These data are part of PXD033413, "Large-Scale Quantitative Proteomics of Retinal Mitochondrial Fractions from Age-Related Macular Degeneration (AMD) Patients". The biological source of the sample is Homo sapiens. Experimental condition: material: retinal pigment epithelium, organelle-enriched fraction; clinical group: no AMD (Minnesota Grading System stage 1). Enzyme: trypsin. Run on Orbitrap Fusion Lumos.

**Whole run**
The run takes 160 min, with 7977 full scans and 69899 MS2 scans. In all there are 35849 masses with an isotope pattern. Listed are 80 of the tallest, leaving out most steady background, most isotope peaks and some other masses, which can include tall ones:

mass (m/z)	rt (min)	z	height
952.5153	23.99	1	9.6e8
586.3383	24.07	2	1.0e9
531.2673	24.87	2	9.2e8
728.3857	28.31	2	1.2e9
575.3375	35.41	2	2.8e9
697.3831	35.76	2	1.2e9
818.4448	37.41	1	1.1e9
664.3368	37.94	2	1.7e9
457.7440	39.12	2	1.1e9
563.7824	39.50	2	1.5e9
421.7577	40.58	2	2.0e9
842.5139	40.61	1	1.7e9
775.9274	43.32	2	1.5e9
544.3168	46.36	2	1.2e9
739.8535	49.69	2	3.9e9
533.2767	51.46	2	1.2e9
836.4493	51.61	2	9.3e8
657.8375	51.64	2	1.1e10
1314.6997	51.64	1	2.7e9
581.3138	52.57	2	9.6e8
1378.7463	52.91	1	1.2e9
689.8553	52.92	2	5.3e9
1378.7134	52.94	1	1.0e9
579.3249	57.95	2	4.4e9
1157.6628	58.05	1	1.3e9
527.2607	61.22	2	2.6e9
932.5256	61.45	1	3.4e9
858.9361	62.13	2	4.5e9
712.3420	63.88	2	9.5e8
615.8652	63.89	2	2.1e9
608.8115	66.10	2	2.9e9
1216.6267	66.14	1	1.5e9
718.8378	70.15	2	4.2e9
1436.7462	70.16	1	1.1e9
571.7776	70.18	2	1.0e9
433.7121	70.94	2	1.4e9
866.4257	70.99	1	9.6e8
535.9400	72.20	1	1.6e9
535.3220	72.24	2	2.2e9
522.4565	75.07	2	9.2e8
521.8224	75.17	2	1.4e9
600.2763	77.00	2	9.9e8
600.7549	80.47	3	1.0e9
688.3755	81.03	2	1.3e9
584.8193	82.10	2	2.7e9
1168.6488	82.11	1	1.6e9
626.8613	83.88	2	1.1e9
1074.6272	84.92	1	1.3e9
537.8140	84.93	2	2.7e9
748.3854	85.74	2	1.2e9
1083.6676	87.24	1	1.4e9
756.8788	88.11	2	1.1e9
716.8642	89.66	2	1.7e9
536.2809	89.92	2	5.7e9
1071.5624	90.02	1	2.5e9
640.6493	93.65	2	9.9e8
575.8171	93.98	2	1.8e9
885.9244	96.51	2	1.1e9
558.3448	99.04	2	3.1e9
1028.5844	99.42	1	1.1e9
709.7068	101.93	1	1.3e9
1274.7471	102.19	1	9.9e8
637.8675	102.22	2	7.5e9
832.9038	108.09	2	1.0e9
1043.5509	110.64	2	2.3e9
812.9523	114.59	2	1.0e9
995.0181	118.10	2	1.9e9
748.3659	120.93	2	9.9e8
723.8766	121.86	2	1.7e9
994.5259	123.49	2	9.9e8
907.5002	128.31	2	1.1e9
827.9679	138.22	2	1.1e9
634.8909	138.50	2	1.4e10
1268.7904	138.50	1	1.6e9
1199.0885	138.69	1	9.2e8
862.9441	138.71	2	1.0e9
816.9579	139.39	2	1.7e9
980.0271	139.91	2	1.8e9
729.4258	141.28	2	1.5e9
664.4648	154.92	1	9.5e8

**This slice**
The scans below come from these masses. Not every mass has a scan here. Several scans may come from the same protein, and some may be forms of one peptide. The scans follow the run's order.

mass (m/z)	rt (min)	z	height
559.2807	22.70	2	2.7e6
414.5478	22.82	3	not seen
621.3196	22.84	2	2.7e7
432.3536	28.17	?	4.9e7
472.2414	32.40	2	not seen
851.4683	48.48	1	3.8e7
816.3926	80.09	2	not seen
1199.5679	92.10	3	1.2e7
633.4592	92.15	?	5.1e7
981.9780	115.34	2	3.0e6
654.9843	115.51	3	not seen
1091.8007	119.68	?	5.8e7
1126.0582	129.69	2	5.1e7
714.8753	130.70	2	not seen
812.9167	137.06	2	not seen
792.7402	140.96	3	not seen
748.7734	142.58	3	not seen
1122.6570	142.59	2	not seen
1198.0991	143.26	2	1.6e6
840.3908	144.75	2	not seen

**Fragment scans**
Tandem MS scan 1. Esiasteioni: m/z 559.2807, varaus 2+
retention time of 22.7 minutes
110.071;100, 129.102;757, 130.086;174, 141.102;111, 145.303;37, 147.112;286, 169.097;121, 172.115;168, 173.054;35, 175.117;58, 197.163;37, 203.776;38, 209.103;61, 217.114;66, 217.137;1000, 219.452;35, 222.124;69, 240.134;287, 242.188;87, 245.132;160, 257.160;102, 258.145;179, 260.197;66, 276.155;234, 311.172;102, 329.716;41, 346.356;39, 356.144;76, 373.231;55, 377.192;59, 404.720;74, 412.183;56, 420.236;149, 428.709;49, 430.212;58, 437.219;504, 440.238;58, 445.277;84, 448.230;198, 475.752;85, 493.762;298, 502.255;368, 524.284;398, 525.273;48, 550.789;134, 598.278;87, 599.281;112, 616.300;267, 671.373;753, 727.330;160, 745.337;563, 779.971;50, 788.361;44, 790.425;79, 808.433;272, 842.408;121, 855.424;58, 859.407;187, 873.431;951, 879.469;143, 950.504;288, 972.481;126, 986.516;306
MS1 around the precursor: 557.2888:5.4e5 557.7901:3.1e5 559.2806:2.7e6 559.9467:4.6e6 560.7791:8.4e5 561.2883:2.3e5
What it could be:
1. MLKENPEEK (very high)
Explained peaks:
110.071;100 none, 129.102;757 y1-H2O, 130.086;174 y1-NH3, 141.102;111 none, 145.303;37 none, 147.112;286 y1, 169.097;121 none, 172.115;168 none, 173.054;35 none, 175.117;58 none, 197.163;37 none, 203.776;38 none, 209.103;61 none, 217.114;66 none, 217.137;1000 a2, 219.452;35 none, 222.124;69 none, 240.134;287 none, 242.188;87 internal-LK, 245.132;160 b2, 257.160;102 none, 258.145;179 y2-H2O, 260.197;66 none, 276.155;234 y2, 311.172;102 none, 329.716;41 none, 346.356;39 none, 356.144;76 internal-PEE, 373.231;55 b3, 377.192;59 none, 404.720;74 none, 412.183;56 none, 420.236;149 none, 428.709;49 y7-NH3++, 430.212;58 none, 437.219;504 y7++, 440.238;58 none, 445.277;84 none, 448.230;198 none, 475.752;85 none, 493.762;298 y8++, 502.255;368 y4, 524.284;398 none, 525.273;48 none, 550.789;134 none, 598.278;87 y5-H2O, 599.281;112 b5-NH3, 616.300;267 none, 671.373;753 none, 727.330;160 y6-H2O, 745.337;563 y6, 779.971;50 none, 788.361;44 none, 790.425;79 none, 808.433;272 none, 842.408;121 b7, 855.424;58 y7-H2O, 859.407;187 none, 873.431;951 y7, 879.469;143 none, 950.504;288 none, 972.481;126 none, 986.516;306 y8

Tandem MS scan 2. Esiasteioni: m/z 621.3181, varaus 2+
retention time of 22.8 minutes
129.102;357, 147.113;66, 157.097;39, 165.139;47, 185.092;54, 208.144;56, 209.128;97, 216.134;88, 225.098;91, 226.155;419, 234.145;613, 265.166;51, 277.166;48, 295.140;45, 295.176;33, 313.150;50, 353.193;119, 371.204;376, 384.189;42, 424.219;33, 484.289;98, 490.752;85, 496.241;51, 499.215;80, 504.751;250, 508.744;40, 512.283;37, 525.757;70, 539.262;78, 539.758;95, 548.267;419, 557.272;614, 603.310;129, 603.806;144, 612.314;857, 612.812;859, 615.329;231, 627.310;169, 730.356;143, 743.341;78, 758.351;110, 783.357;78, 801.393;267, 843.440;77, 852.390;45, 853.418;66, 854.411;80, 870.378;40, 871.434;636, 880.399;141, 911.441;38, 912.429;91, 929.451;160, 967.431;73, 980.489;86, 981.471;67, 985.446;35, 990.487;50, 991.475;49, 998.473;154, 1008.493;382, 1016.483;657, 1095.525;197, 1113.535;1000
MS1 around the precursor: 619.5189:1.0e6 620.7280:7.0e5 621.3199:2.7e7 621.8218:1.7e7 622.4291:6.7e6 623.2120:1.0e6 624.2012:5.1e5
What it could be:
1. KPSQADMLHSK (very high)
Explained peaks:
129.102;357 y1-H2O, 147.113;66 y1, 157.097;39 internal-PS-CO, 165.139;47 none, 185.092;54 internal-PS, 208.144;56 b2-H2O, 209.128;97 b2-NH3, 216.134;88 y2-H2O, 225.098;91 internal-HS, 226.155;419 b2, 234.145;613 y2, 265.166;51 none, 277.166;48 none, 295.140;45 internal-PSQ-H2O, 295.176;33 b3-H2O, 313.150;50 internal-PSQ, 353.193;119 y3-H2O, 371.204;376 y3, 384.189;42 internal-PSQA, 424.219;33 b4-NH3, 484.289;98 y4, 490.752;85 none, 496.241;51 b9-NH3++, 499.215;80 internal-PSQAD, 504.751;250 b9++, 508.744;40 y9++, 512.283;37 b5, 525.757;70 none, 539.262;78 b10-H2O++, 539.758;95 b10-NH3++, 548.267;419 b10++, 557.272;614 y10++, 603.310;129 none, 603.806;144 none, 612.314;857 p-H2O++, 612.812;859 p-NH3++, 615.329;231 y5, 627.310;169 b6, 730.356;143 y6, 743.341;78 none, 758.351;110 b7, 783.357;78 none, 801.393;267 y7, 843.440;77 a8, 852.390;45 none, 853.418;66 b8-H2O, 854.411;80 b8-NH3, 870.378;40 none, 871.434;636 b8, 880.399;141 none, 911.441;38 y8-H2O, 912.429;91 y8-NH3, 929.451;160 y8, 967.431;73 none, 980.489;86 none, 981.471;67 none, 985.446;35 none, 990.487;50 b9-H2O, 991.475;49 b9-NH3, 998.473;154 y9-H2O, 1008.493;382 b9, 1016.483;657 y9, 1095.525;197 b10, 1113.535;1000 y10

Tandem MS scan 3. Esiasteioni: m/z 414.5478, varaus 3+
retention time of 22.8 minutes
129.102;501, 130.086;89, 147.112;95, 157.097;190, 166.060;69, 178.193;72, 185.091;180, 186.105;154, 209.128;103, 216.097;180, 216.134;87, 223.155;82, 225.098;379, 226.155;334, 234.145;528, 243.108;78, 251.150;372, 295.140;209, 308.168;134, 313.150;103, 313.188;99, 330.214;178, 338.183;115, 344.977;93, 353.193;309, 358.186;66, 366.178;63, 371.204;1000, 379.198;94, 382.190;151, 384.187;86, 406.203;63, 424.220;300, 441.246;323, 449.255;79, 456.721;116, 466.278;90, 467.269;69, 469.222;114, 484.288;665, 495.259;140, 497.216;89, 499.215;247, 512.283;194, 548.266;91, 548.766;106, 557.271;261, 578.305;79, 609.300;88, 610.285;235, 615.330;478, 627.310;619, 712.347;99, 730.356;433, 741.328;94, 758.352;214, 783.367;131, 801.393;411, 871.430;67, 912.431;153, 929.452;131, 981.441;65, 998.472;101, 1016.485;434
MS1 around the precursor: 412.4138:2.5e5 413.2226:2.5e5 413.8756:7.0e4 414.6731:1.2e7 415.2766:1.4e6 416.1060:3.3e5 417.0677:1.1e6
The same neutral mass as scan 2, in a different charge state and at about the same time. Shared peaks include that scan's y3, y4, y5, y6, y7, y8, y9 and y10++.
What it could be:
1. KPSQADMLHSK (very high)
Explained peaks:
129.102;501 y1-H2O, 130.086;89 y1-NH3, 147.112;95 y1, 157.097;190 b3++, 166.060;69 none, 178.193;72 none, 185.091;180 internal-PS, 186.105;154 y3++, 209.128;103 b2-NH3, 216.097;180 internal-SQ, 216.134;87 y2-H2O, 223.155;82 internal-LH-CO, 225.098;379 internal-HS, 226.155;334 b2, 234.145;528 y2, 243.108;78 none, 251.150;372 internal-LH, 295.140;209 internal-PSQ-H2O, 308.168;134 y5++, 313.150;103 internal-PSQ, 313.188;99 b3, 330.214;178 none, 338.183;115 internal-LHS, 344.977;93 none, 353.193;309 y3-H2O, 358.186;66 none, 366.178;63 none, 371.204;1000 y3, 379.198;94 none, 382.190;151 internal-MLH, 384.187;86 internal-PSQA, 406.203;63 none, 424.220;300 b4-NH3, 441.246;323 b4, 449.255;79 none, 456.721;116 none, 466.278;90 y4-H2O, 467.269;69 none, 469.222;114 internal-MLHS, 484.288;665 y4, 495.259;140 b5-NH3, 497.216;89 internal-DMLH, 499.215;247 internal-PSQAD, 512.283;194 b5, 548.266;91 b10++, 548.766;106 b10++ iso1, 557.271;261 y10++, 578.305;79 none, 609.300;88 b6-H2O, 610.285;235 b6-NH3, 615.330;478 y5, 627.310;619 b6, 712.347;99 y6-H2O, 730.356;433 y6, 741.328;94 b7-NH3, 758.352;214 b7, 783.367;131 none, 801.393;411 y7, 871.430;67 b8, 912.431;153 y8-NH3, 929.452;131 y8, 981.441;65 none, 998.472;101 y9-H2O, 1016.485;434 y9

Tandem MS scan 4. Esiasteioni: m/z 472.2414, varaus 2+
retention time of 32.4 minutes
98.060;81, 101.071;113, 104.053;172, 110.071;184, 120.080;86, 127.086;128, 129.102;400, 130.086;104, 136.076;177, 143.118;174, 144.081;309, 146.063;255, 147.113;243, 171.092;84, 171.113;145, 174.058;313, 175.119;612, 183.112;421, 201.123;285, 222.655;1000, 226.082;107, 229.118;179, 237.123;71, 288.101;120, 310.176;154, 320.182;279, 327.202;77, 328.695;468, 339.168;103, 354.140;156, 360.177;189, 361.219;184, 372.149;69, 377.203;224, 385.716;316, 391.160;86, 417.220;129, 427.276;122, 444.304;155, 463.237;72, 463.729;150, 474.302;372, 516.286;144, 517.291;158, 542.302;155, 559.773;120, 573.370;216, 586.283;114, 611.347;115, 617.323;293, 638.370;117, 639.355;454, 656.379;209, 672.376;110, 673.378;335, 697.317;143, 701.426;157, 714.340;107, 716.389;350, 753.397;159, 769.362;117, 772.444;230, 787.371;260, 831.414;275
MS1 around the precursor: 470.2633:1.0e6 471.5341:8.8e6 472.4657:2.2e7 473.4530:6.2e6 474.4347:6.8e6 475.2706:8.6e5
What it could be:
1. [Acetyl]-MNPDLRR (high)
Explained peaks:
98.060;81 none, 101.071;113 none, 104.053;172 imm(M), 110.071;184 none, 120.080;86 none, 127.086;128 none, 129.102;400 none, 130.086;104 none, 136.076;177 none, 143.118;174 none, 144.081;309 none, 146.063;255 a1, 147.113;243 none, 171.092;84 none, 171.113;145 none, 174.058;313 b1, 175.119;612 y1, 183.112;421 none, 201.123;285 none, 222.655;1000 none, 226.082;107 none, 229.118;179 none, 237.123;71 none, 288.101;120 b2, 310.176;154 none, 320.182;279 y5-NH3++, 327.202;77 none, 328.695;468 y5++, 339.168;103 none, 354.140;156 none, 360.177;189 none, 361.219;184 none, 372.149;69 none, 377.203;224 y6-NH3++, 385.716;316 y6++, 391.160;86 none, 417.220;129 none, 427.276;122 y3-NH3, 444.304;155 y3, 463.237;72 p-H2O++, 463.729;150 p-NH3++, 474.302;372 none, 516.286;144 none, 517.291;158 none, 542.302;155 y4-NH3, 559.773;120 none, 573.370;216 none, 586.283;114 none, 611.347;115 none, 617.323;293 none, 638.370;117 y5-H2O, 639.355;454 y5-NH3, 656.379;209 y5, 672.376;110 none, 673.378;335 none, 697.317;143 none, 701.426;157 none, 714.340;107 none, 716.389;350 none, 753.397;159 y6-NH3, 769.362;117 b6, 772.444;230 none, 787.371;260 none, 831.414;275 none
Another precursor seems to contribute: AVVGVVAGGGR, charge 2, m/z 471.28; its peaks: 171.113 b2, 327.202 b4, 417.220 y5, 516.286 y6, 672.376 y8

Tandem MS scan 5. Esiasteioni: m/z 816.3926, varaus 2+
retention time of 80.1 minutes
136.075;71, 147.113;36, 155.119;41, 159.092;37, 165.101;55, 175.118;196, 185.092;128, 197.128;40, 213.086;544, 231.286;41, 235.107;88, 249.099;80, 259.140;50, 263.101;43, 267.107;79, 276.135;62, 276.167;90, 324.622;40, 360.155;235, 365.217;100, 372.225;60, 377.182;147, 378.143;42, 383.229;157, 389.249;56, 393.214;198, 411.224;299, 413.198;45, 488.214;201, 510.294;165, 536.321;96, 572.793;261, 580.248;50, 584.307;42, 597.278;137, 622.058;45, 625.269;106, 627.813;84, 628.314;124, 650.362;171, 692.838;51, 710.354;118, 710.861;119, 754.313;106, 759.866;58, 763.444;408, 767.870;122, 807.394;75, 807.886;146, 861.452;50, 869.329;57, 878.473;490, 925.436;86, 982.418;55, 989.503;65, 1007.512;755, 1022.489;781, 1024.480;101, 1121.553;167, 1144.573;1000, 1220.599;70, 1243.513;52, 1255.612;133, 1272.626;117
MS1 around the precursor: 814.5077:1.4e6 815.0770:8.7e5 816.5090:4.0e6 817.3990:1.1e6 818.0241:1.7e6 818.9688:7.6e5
What it could be:
1. PDFQHEDLNFLTR (very high)
Explained peaks:
136.075;71 none, 147.113;36 none, 155.119;41 none, 159.092;37 none, 165.101;55 none, 175.118;196 y1, 185.092;128 a2, 197.128;40 none, 213.086;544 b2, 231.286;41 none, 235.107;88 internal-DF-CO, 249.099;80 internal-HE-H2O, 259.140;50 y2-NH3, 263.101;43 internal-DF, 267.107;79 internal-HE, 276.135;62 internal-FQ, 276.167;90 y2, 324.622;40 none, 360.155;235 b3, 365.217;100 none, 372.225;60 y3-NH3, 377.182;147 none, 378.143;42 none, 383.229;157 none, 389.249;56 y3, 393.214;198 none, 411.224;299 none, 413.198;45 none, 488.214;201 b4, 510.294;165 none, 536.321;96 y4, 572.793;261 y9++, 580.248;50 none, 584.307;42 none, 597.278;137 a5, 622.058;45 none, 625.269;106 b5, 627.813;84 y10-H2O++, 628.314;124 y10-NH3++, 650.362;171 y5, 692.838;51 none, 710.354;118 y11++, 710.861;119 y11++ iso1, 754.313;106 b6, 759.866;58 none, 763.444;408 y6, 767.870;122 y12++, 807.394;75 p-H2O++, 807.886;146 p-NH3++, 861.452;50 y7-NH3, 869.329;57 b7, 878.473;490 y7, 925.436;86 none, 982.418;55 b8, 989.503;65 y8-H2O, 1007.512;755 y8, 1022.489;781 none, 1024.480;101 none, 1121.553;167 none, 1144.573;1000 y9, 1220.599;70 none, 1243.513;52 none, 1255.612;133 y10-NH3, 1272.626;117 y10

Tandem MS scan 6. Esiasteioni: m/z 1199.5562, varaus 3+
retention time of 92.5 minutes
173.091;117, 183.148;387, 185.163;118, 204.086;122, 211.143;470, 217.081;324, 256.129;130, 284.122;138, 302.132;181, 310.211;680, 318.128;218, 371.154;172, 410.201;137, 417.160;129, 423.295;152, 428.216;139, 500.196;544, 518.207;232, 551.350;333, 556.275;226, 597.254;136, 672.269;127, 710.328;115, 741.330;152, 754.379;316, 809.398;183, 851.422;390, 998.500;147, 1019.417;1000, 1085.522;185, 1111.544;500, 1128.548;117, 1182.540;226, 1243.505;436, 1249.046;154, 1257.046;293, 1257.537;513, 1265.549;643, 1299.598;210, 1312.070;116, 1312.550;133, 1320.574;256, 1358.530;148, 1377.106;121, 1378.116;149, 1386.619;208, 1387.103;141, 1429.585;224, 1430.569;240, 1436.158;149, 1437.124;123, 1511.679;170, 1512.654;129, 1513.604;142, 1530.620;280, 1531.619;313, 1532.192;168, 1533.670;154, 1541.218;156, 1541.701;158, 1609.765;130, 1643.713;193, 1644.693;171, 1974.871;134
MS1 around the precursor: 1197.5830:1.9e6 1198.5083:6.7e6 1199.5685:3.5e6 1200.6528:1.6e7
What it could be: unknown

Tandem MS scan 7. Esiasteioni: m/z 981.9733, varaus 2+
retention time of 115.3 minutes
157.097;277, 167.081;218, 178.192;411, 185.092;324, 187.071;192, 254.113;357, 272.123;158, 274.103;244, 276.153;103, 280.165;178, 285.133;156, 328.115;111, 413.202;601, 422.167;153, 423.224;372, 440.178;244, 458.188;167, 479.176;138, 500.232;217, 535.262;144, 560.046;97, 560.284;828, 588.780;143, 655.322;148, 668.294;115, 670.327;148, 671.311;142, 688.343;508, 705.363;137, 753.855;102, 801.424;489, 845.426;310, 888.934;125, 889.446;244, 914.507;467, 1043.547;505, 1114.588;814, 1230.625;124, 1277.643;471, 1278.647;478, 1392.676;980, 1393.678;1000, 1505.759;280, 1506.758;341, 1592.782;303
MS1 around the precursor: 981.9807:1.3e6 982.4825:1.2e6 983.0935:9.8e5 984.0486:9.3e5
What it could be:
1. ADSPSIDYAELLQHFEK (very high)
Explained peaks:
157.097;277 internal-SP-CO, 167.081;218 internal-SP-H2O, 178.192;411 none, 185.092;324 internal-SP, 187.071;192 b2, 254.113;357 internal-SPS-H2O, 272.123;158 internal-SPS, 274.103;244 b3, 276.153;103 y2, 280.165;178 none, 285.133;156 internal-HF, 328.115;111 none, 413.202;601 internal-PSID, 422.167;153 none, 423.224;372 y3, 440.178;244 b5-H2O, 458.188;167 b5, 479.176;138 internal-DYAE, 500.232;217 none, 535.262;144 none, 560.046;97 none, 560.284;828 y4, 588.780;143 none, 655.322;148 none, 668.294;115 b7-H2O, 670.327;148 y5-H2O, 671.311;142 y5-NH3, 688.343;508 y5, 705.363;137 none, 753.855;102 none, 801.424;489 y6, 845.426;310 y14++, 888.934;125 y15++, 889.446;244 none, 914.507;467 y7, 1043.547;505 y8, 1114.588;814 y9, 1230.625;124 none, 1277.643;471 y10, 1278.647;478 y10 iso1, 1392.676;980 y11, 1393.678;1000 y11 iso1, 1505.759;280 y12, 1506.758;341 y12 iso1, 1592.782;303 y13

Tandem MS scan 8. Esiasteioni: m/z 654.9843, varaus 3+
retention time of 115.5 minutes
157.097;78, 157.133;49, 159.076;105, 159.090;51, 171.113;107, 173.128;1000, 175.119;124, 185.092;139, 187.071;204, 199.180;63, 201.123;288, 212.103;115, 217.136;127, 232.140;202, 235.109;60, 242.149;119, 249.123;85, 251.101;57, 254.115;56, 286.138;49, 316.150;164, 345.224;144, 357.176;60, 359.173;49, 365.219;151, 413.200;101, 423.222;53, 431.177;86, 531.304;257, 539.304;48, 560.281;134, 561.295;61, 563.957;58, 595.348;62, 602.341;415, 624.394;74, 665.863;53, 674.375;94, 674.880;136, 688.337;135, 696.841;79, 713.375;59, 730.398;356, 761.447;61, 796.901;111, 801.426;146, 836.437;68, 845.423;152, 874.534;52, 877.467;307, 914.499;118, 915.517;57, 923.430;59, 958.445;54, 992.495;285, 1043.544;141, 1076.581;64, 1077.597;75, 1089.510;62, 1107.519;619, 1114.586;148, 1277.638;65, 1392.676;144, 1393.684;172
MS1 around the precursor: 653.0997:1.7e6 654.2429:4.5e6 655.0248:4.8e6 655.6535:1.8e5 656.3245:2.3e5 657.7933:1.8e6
The same neutral mass as scan 7, in a different charge state and at about the same time. The peaks in common include scan 7's y5, y6, y7, y8, y9, y10, y11 and y14++.
What it could be:
1. ADSPSIDYAELLQHFEK (very high)
Explained peaks:
157.097;78 none, 157.133;49 none, 159.076;105 a2, 159.090;51 none, 171.113;107 none, 173.128;1000 none, 175.119;124 none, 185.092;139 none, 187.071;204 b2, 199.180;63 none, 201.123;288 none, 212.103;115 none, 217.136;127 none, 232.140;202 none, 235.109;60 none, 242.149;119 none, 249.123;85 none, 251.101;57 none, 254.115;56 none, 286.138;49 none, 316.150;164 internal-SID, 345.224;144 none, 357.176;60 none, 359.173;49 none, 365.219;151 none, 413.200;101 internal-PSID, 423.222;53 y3, 431.177;86 none, 531.304;257 none, 539.304;48 none, 560.281;134 y4, 561.295;61 none, 563.957;58 none, 595.348;62 none, 602.341;415 none, 624.394;74 none, 665.863;53 none, 674.375;94 none, 674.880;136 none, 688.337;135 y5, 696.841;79 y11++, 713.375;59 none, 730.398;356 none, 761.447;61 none, 796.901;111 y13++, 801.426;146 y6, 836.437;68 none, 845.423;152 y14++, 874.534;52 none, 877.467;307 none, 914.499;118 y7, 915.517;57 none, 923.430;59 none, 958.445;54 none, 992.495;285 none, 1043.544;141 y8, 1076.581;64 none, 1077.597;75 none, 1089.510;62 none, 1107.519;619 none, 1114.586;148 y9, 1277.638;65 y10, 1392.676;144 y11, 1393.684;172 y11 iso1
Another precursor seems to contribute: VADALTNAVAHVDDMPNALSALSDLHAHKLR, charge 5, m/z 653.94; its peaks: 171.113 b2, 175.119 y1, 286.138 b3, 357.176 b4, 624.394 y5, 761.447 y6, 874.534 y7

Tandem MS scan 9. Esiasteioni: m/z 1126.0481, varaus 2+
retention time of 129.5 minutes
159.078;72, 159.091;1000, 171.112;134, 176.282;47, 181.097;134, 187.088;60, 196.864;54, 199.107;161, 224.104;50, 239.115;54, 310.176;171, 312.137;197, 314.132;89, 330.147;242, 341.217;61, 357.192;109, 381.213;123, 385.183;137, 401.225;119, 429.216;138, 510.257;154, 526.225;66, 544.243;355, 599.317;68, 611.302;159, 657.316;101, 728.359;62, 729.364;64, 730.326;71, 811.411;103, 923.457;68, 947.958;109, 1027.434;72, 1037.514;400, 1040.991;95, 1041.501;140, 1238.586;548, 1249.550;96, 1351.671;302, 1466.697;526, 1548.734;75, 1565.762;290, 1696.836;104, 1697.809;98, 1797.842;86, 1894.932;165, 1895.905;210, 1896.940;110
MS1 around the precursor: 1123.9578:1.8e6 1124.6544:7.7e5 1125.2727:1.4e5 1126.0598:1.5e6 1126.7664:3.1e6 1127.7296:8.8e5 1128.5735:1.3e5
What it could be:
1. AVWPTMVDINSPESLTEAYK (very high)
Explained peaks:
159.078;72 none, 159.091;1000 imm(W), 171.112;134 b2, 176.282;47 none, 181.097;134 internal-PT-H2O, 187.088;60 none, 196.864;54 none, 199.107;161 internal-PT, 224.104;50 none, 239.115;54 none, 310.176;171 y2, 312.137;197 internal-PTM-H2O, 314.132;89 internal-SPE, 330.147;242 internal-PTM, 341.217;61 none, 357.192;109 b3, 381.213;123 y3, 385.183;137 internal-WPT, 401.225;119 none, 429.216;138 internal-PTMV, 510.257;154 y4, 526.225;66 none, 544.243;355 internal-PTMVD, 599.317;68 none, 611.302;159 y5, 657.316;101 none, 728.359;62 none, 729.364;64 none, 730.326;71 none, 811.411;103 y7, 923.457;68 none, 947.958;109 y17++, 1027.434;72 none, 1037.514;400 y9, 1040.991;95 y18++, 1041.501;140 y18++ iso1, 1238.586;548 y11, 1249.550;96 none, 1351.671;302 y12, 1466.697;526 y13, 1548.734;75 y14-NH3, 1565.762;290 y14, 1696.836;104 none, 1697.809;98 none, 1797.842;86 y16, 1894.932;165 none, 1895.905;210 none, 1896.940;110 none

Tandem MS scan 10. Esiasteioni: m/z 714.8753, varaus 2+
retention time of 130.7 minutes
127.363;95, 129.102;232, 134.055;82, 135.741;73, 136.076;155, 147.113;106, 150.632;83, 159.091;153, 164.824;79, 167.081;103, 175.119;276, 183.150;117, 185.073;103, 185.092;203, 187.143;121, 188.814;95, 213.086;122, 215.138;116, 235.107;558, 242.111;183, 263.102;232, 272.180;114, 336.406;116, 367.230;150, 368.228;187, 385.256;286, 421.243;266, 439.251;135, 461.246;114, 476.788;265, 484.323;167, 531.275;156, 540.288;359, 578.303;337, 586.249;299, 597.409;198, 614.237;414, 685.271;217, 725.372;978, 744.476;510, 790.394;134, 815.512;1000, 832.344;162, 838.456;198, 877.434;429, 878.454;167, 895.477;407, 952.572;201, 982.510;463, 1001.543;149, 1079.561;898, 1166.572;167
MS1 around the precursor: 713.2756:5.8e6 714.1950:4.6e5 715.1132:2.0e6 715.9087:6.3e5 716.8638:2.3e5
What it could be:
1. C[Pyro-carbamidomethyl]YGLHAFIVPIR (moderate)
Explained peaks:
127.363;95 none, 129.102;232 none, 134.055;82 none, 135.741;73 none, 136.076;155 imm(Y), 147.113;106 none, 150.632;83 none, 159.091;153 none, 164.824;79 none, 167.081;103 none, 175.119;276 y1, 183.150;117 none, 185.073;103 none, 185.092;203 none, 187.143;121 none, 188.814;95 none, 213.086;122 none, 215.138;116 none, 235.107;558 none, 242.111;183 none, 263.102;232 none, 272.180;114 none, 336.406;116 none, 367.230;150 none, 368.228;187 y3-NH3, 385.256;286 y3, 421.243;266 none, 439.251;135 none, 461.246;114 none, 476.788;265 y8++, 484.323;167 y4, 531.275;156 none, 540.288;359 none, 578.303;337 none, 586.249;299 none, 597.409;198 y5, 614.237;414 b5, 685.271;217 b6, 725.372;978 none, 744.476;510 y6, 790.394;134 none, 815.512;1000 y7, 832.344;162 b7, 838.456;198 none, 877.434;429 none, 878.454;167 none, 895.477;407 none, 952.572;201 y8, 982.510;463 none, 1001.543;149 none, 1079.561;898 none, 1166.572;167 none

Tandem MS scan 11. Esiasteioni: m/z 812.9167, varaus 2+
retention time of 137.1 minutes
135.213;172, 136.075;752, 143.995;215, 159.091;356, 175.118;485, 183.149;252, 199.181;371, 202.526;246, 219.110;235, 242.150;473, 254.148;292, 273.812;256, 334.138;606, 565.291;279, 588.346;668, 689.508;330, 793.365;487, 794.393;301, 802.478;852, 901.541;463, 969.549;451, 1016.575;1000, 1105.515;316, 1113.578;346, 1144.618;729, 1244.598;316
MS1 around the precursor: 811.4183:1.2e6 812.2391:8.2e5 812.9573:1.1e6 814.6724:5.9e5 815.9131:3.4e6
What it could be:
1. AFDFQDVTLGSVLGR (very high)
Explained peaks:
135.213;172 none, 136.075;752 none, 143.995;215 none, 159.091;356 none, 175.118;485 y1, 183.149;252 none, 199.181;371 none, 202.526;246 none, 219.110;235 b2, 242.150;473 none, 254.148;292 none, 273.812;256 none, 334.138;606 b3, 565.291;279 none, 588.346;668 y6, 689.508;330 none, 793.365;487 none, 794.393;301 none, 802.478;852 y8, 901.541;463 y9, 969.549;451 none, 1016.575;1000 y10, 1105.515;316 none, 1113.578;346 none, 1144.618;729 y11, 1244.598;316 none

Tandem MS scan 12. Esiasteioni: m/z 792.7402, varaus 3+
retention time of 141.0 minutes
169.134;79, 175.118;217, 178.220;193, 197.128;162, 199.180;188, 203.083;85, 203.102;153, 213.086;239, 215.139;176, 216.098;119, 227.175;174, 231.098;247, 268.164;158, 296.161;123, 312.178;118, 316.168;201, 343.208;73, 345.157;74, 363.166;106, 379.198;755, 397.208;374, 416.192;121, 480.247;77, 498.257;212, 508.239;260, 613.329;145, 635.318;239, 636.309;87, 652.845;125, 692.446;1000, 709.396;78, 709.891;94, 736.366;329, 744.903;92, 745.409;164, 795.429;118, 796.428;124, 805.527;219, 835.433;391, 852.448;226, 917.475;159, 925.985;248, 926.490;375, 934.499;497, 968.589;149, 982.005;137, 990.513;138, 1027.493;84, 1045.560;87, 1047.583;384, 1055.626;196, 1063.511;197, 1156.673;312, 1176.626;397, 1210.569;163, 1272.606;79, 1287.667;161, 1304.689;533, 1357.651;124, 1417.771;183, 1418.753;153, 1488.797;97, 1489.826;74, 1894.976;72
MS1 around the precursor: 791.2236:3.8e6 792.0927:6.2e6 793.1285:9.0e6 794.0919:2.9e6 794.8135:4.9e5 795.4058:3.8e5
What it could be:
1. [Gln->pyro-Glu]-QALTEFNTAIQEIVVTHWHR (very high)
Explained peaks:
169.134;79 none, 175.118;217 y1, 178.220;193 none, 197.128;162 internal-LT-H2O, 199.180;188 none, 203.083;85 none, 203.102;153 internal-TE-CO, 213.086;239 internal-TE-H2O, 215.139;176 internal-LT, 216.098;119 internal-NT, 227.175;174 none, 231.098;247 internal-TE, 268.164;158 a3, 296.161;123 b3, 312.178;118 y2, 316.168;201 none, 343.208;73 none, 345.157;74 internal-FNT-H2O, 363.166;106 internal-FNT, 379.198;755 b4-H2O, 397.208;374 b4, 416.192;121 none, 480.247;77 y3-H2O, 498.257;212 y3, 508.239;260 b5-H2O, 613.329;145 none, 635.318;239 y4, 636.309;87 none, 652.845;125 y10++, 692.446;1000 none, 709.396;78 y11++, 709.891;94 none, 736.366;329 y5, 744.903;92 y12++, 745.409;164 y12++ iso1, 795.429;118 y13++, 796.428;124 none, 805.527;219 none, 835.433;391 y6, 852.448;226 y14++, 917.475;159 y7-NH3, 925.985;248 y15++, 926.490;375 y15++ iso1, 934.499;497 y7, 968.589;149 none, 982.005;137 y16-NH3++, 990.513;138 y16++, 1027.493;84 none, 1045.560;87 none, 1047.583;384 y8, 1055.626;196 none, 1063.511;197 none, 1156.673;312 none, 1176.626;397 y9, 1210.569;163 none, 1272.606;79 none, 1287.667;161 y10-NH3, 1304.689;533 y10, 1357.651;124 none, 1417.771;183 y11, 1418.753;153 none, 1488.797;97 y12, 1489.826;74 none, 1894.976;72 none
Another precursor seems to contribute: AMLLTSYLPPPLLR, charge 2, m/z 792.96; its peaks: 203.083 b2, 316.168 b3, 692.446 y6, 805.527 y7, 968.589 y8, 1055.626 y9, 1156.673 y10

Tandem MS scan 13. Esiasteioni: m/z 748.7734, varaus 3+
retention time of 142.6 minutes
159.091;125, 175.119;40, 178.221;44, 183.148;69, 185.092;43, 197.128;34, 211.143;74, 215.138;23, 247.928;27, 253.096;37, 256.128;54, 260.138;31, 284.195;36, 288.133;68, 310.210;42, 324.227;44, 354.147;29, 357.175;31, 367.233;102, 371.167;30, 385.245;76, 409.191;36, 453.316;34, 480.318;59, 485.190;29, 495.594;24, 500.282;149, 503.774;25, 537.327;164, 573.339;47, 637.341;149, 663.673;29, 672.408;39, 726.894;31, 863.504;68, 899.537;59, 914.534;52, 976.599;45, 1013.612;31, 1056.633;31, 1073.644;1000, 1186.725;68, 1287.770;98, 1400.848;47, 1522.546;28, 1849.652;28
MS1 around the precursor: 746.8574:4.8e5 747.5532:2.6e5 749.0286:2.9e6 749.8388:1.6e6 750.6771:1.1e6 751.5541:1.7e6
What it could be:
1. WTTTALGLLTIPIIIHPIDR (very high)
Explained peaks:
159.091;125 imm(W), 175.119;40 y1, 178.221;44 none, 183.148;69 internal-IP-CO, 185.092;43 none, 197.128;34 internal-LT-H2O, 211.143;74 internal-IP, 215.138;23 internal-LT, 247.928;27 none, 253.096;37 none, 256.128;54 none, 260.138;31 a2, 284.195;36 internal-LGL, 288.133;68 b2, 310.210;42 none, 324.227;44 internal-IPI, 354.147;29 none, 357.175;31 none, 367.233;102 none, 371.167;30 b3-H2O, 385.245;76 internal-GLLT, 409.191;36 none, 453.316;34 none, 480.318;59 none, 485.190;29 none, 495.594;24 none, 500.282;149 y4, 503.774;25 none, 537.327;164 y9++, 573.339;47 none, 637.341;149 y5, 663.673;29 none, 672.408;39 none, 726.894;31 none, 863.504;68 y7, 899.537;59 none, 914.534;52 none, 976.599;45 y8, 1013.612;31 none, 1056.633;31 none, 1073.644;1000 y9, 1186.725;68 y10, 1287.770;98 y11, 1400.848;47 y12, 1522.546;28 none, 1849.652;28 none

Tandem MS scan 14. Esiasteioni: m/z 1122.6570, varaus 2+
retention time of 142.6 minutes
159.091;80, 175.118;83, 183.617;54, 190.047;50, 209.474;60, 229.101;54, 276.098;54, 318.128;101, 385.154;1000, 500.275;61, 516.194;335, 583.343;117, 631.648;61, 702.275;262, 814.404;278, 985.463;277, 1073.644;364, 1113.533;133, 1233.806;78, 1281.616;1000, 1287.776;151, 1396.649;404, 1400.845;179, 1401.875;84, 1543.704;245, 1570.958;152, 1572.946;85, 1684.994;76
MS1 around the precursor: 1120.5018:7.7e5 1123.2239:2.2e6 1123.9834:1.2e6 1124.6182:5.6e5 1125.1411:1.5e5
The same neutral mass as scan 13, in a different charge state and at about the same time. Recurring here: scan 13's y1, y4, y9, y11 and y12.
What it could be:
1. WTTTALGLLTIPIIIHPIDR (high)
Explained peaks:
159.091;80 imm(W), 175.118;83 y1, 183.617;54 none, 190.047;50 none, 209.474;60 none, 229.101;54 none, 276.098;54 none, 318.128;101 none, 385.154;1000 none, 500.275;61 y4, 516.194;335 none, 583.343;117 none, 631.648;61 none, 702.275;262 none, 814.404;278 none, 985.463;277 none, 1073.644;364 y9, 1113.533;133 none, 1233.806;78 none, 1281.616;1000 none, 1287.776;151 y11, 1396.649;404 none, 1400.845;179 y12, 1401.875;84 none, 1543.704;245 none, 1570.958;152 y14, 1572.946;85 none, 1684.994;76 none

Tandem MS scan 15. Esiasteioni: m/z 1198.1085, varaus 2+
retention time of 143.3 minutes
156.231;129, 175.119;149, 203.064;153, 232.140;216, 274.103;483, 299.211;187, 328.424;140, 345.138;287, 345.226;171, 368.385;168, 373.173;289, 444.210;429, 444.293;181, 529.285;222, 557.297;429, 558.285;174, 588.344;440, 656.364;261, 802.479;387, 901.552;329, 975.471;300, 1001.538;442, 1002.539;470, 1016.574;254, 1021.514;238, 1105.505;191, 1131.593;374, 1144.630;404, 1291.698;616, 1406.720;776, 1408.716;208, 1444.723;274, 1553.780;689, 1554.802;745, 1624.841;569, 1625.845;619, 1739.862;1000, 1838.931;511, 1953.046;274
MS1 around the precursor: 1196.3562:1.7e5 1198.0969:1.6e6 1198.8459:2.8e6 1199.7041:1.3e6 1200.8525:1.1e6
Relative to scan 11, the neutral mass is about 770.38 Da heavier. The peaks in common include that scan's y1, y6, y8, y9, y10 and y11.
What it could be:
1. SDAVALVDAFDFQDVTLGSVLGR (very high)
Explained peaks:
156.231;129 none, 175.119;149 y1, 203.064;153 b2, 232.140;216 y2, 274.103;483 b3, 299.211;187 none, 328.424;140 none, 345.138;287 none, 345.226;171 y3, 368.385;168 none, 373.173;289 b4, 444.210;429 b5, 444.293;181 y4, 529.285;222 none, 557.297;429 b6, 558.285;174 none, 588.344;440 y6, 656.364;261 b7, 802.479;387 y8, 901.552;329 y9, 975.471;300 none, 1001.538;442 none, 1002.539;470 none, 1016.574;254 y10, 1021.514;238 none, 1105.505;191 none, 1131.593;374 none, 1144.630;404 y11, 1291.698;616 y12, 1406.720;776 y13, 1408.716;208 none, 1444.723;274 none, 1553.780;689 y14, 1554.802;745 none, 1624.841;569 y15, 1625.845;619 y15 iso1, 1739.862;1000 y16, 1838.931;511 y17, 1953.046;274 none

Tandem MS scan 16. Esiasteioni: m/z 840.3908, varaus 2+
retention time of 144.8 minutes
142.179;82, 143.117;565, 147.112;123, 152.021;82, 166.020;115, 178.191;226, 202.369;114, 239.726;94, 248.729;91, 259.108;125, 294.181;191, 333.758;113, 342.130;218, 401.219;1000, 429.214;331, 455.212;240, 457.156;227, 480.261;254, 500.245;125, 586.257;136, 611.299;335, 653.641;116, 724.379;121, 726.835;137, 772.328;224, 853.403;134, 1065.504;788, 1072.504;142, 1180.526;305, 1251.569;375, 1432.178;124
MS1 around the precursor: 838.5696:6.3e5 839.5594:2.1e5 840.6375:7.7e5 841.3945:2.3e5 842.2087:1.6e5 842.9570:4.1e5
What it could be:
1. [Glu->pyro-Glu]-EFGIADPDEIMWFK (moderate)
Explained peaks:
142.179;82 none, 143.117;565 none, 147.112;123 y1, 152.021;82 none, 166.020;115 none, 178.191;226 none, 202.369;114 none, 239.726;94 none, 248.729;91 none, 259.108;125 b2, 294.181;191 y2, 333.758;113 none, 342.130;218 internal-PDE, 401.219;1000 a4, 429.214;331 b4, 455.212;240 internal-PDEI, 457.156;227 internal-DPDE, 480.261;254 y3, 500.245;125 b5, 586.257;136 none, 611.299;335 y4, 653.641;116 none, 724.379;121 y5, 726.835;137 none, 772.328;224 internal-PDEIMW, 853.403;134 none, 1065.504;788 y8, 1072.504;142 none, 1180.526;305 y9, 1251.569;375 y10, 1432.178;124 none

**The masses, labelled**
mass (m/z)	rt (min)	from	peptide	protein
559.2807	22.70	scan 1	MLKENPEEK	ERMN
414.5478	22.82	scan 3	KPSQADMLHSK	ERMN
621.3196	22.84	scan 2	KPSQADMLHSK	ERMN
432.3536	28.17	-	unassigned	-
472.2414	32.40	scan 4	[Acetyl]-MNPDLRR	ACOX1
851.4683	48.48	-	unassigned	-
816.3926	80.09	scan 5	PDFQHEDLNFLTR	ACOX1
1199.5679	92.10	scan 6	unassigned	-
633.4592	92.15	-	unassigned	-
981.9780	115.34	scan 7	ADSPSIDYAELLQHFEK	VAC14
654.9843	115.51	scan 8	ADSPSIDYAELLQHFEK	VAC14
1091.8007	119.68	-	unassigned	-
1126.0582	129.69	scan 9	AVWPTMVDINSPESLTEAYK	ACOX1
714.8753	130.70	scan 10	C[Pyro-carbamidomethyl]YGLHAFIVPIR (uncertain)	ACOX1, if the peptide is right
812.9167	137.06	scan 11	AFDFQDVTLGSVLGR	ACOX1
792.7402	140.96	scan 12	[Gln->pyro-Glu]-QALTEFNTAIQEIVVTHWHR	LACTB2
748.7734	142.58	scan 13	WTTTALGLLTIPIIIHPIDR	MTFP1
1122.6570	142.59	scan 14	WTTTALGLLTIPIIIHPIDR	MTFP1
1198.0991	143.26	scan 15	SDAVALVDAFDFQDVTLGSVLGR	ACOX1
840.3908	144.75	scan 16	[Glu->pyro-Glu]-EFGIADPDEIMWFK (uncertain)	ACOX1, if the peptide is right

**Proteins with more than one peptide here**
- Scans 1, 2 and 3: 2 peptides of Ermin (ERMN, Q8TAM6). These scans cover residues 78-86 and 164-174 of its 284 residues.
- Scans 4, 5, 9, 11 and 15: 5 peptides of Peroxisomal acyl-coenzyme A oxidase 1 (ACOX1, Q15067). These scans cover residues 1-7, 44-56, 469-488 and 601-623 of its 660 residues. Scans 10 and 16 may belong here too.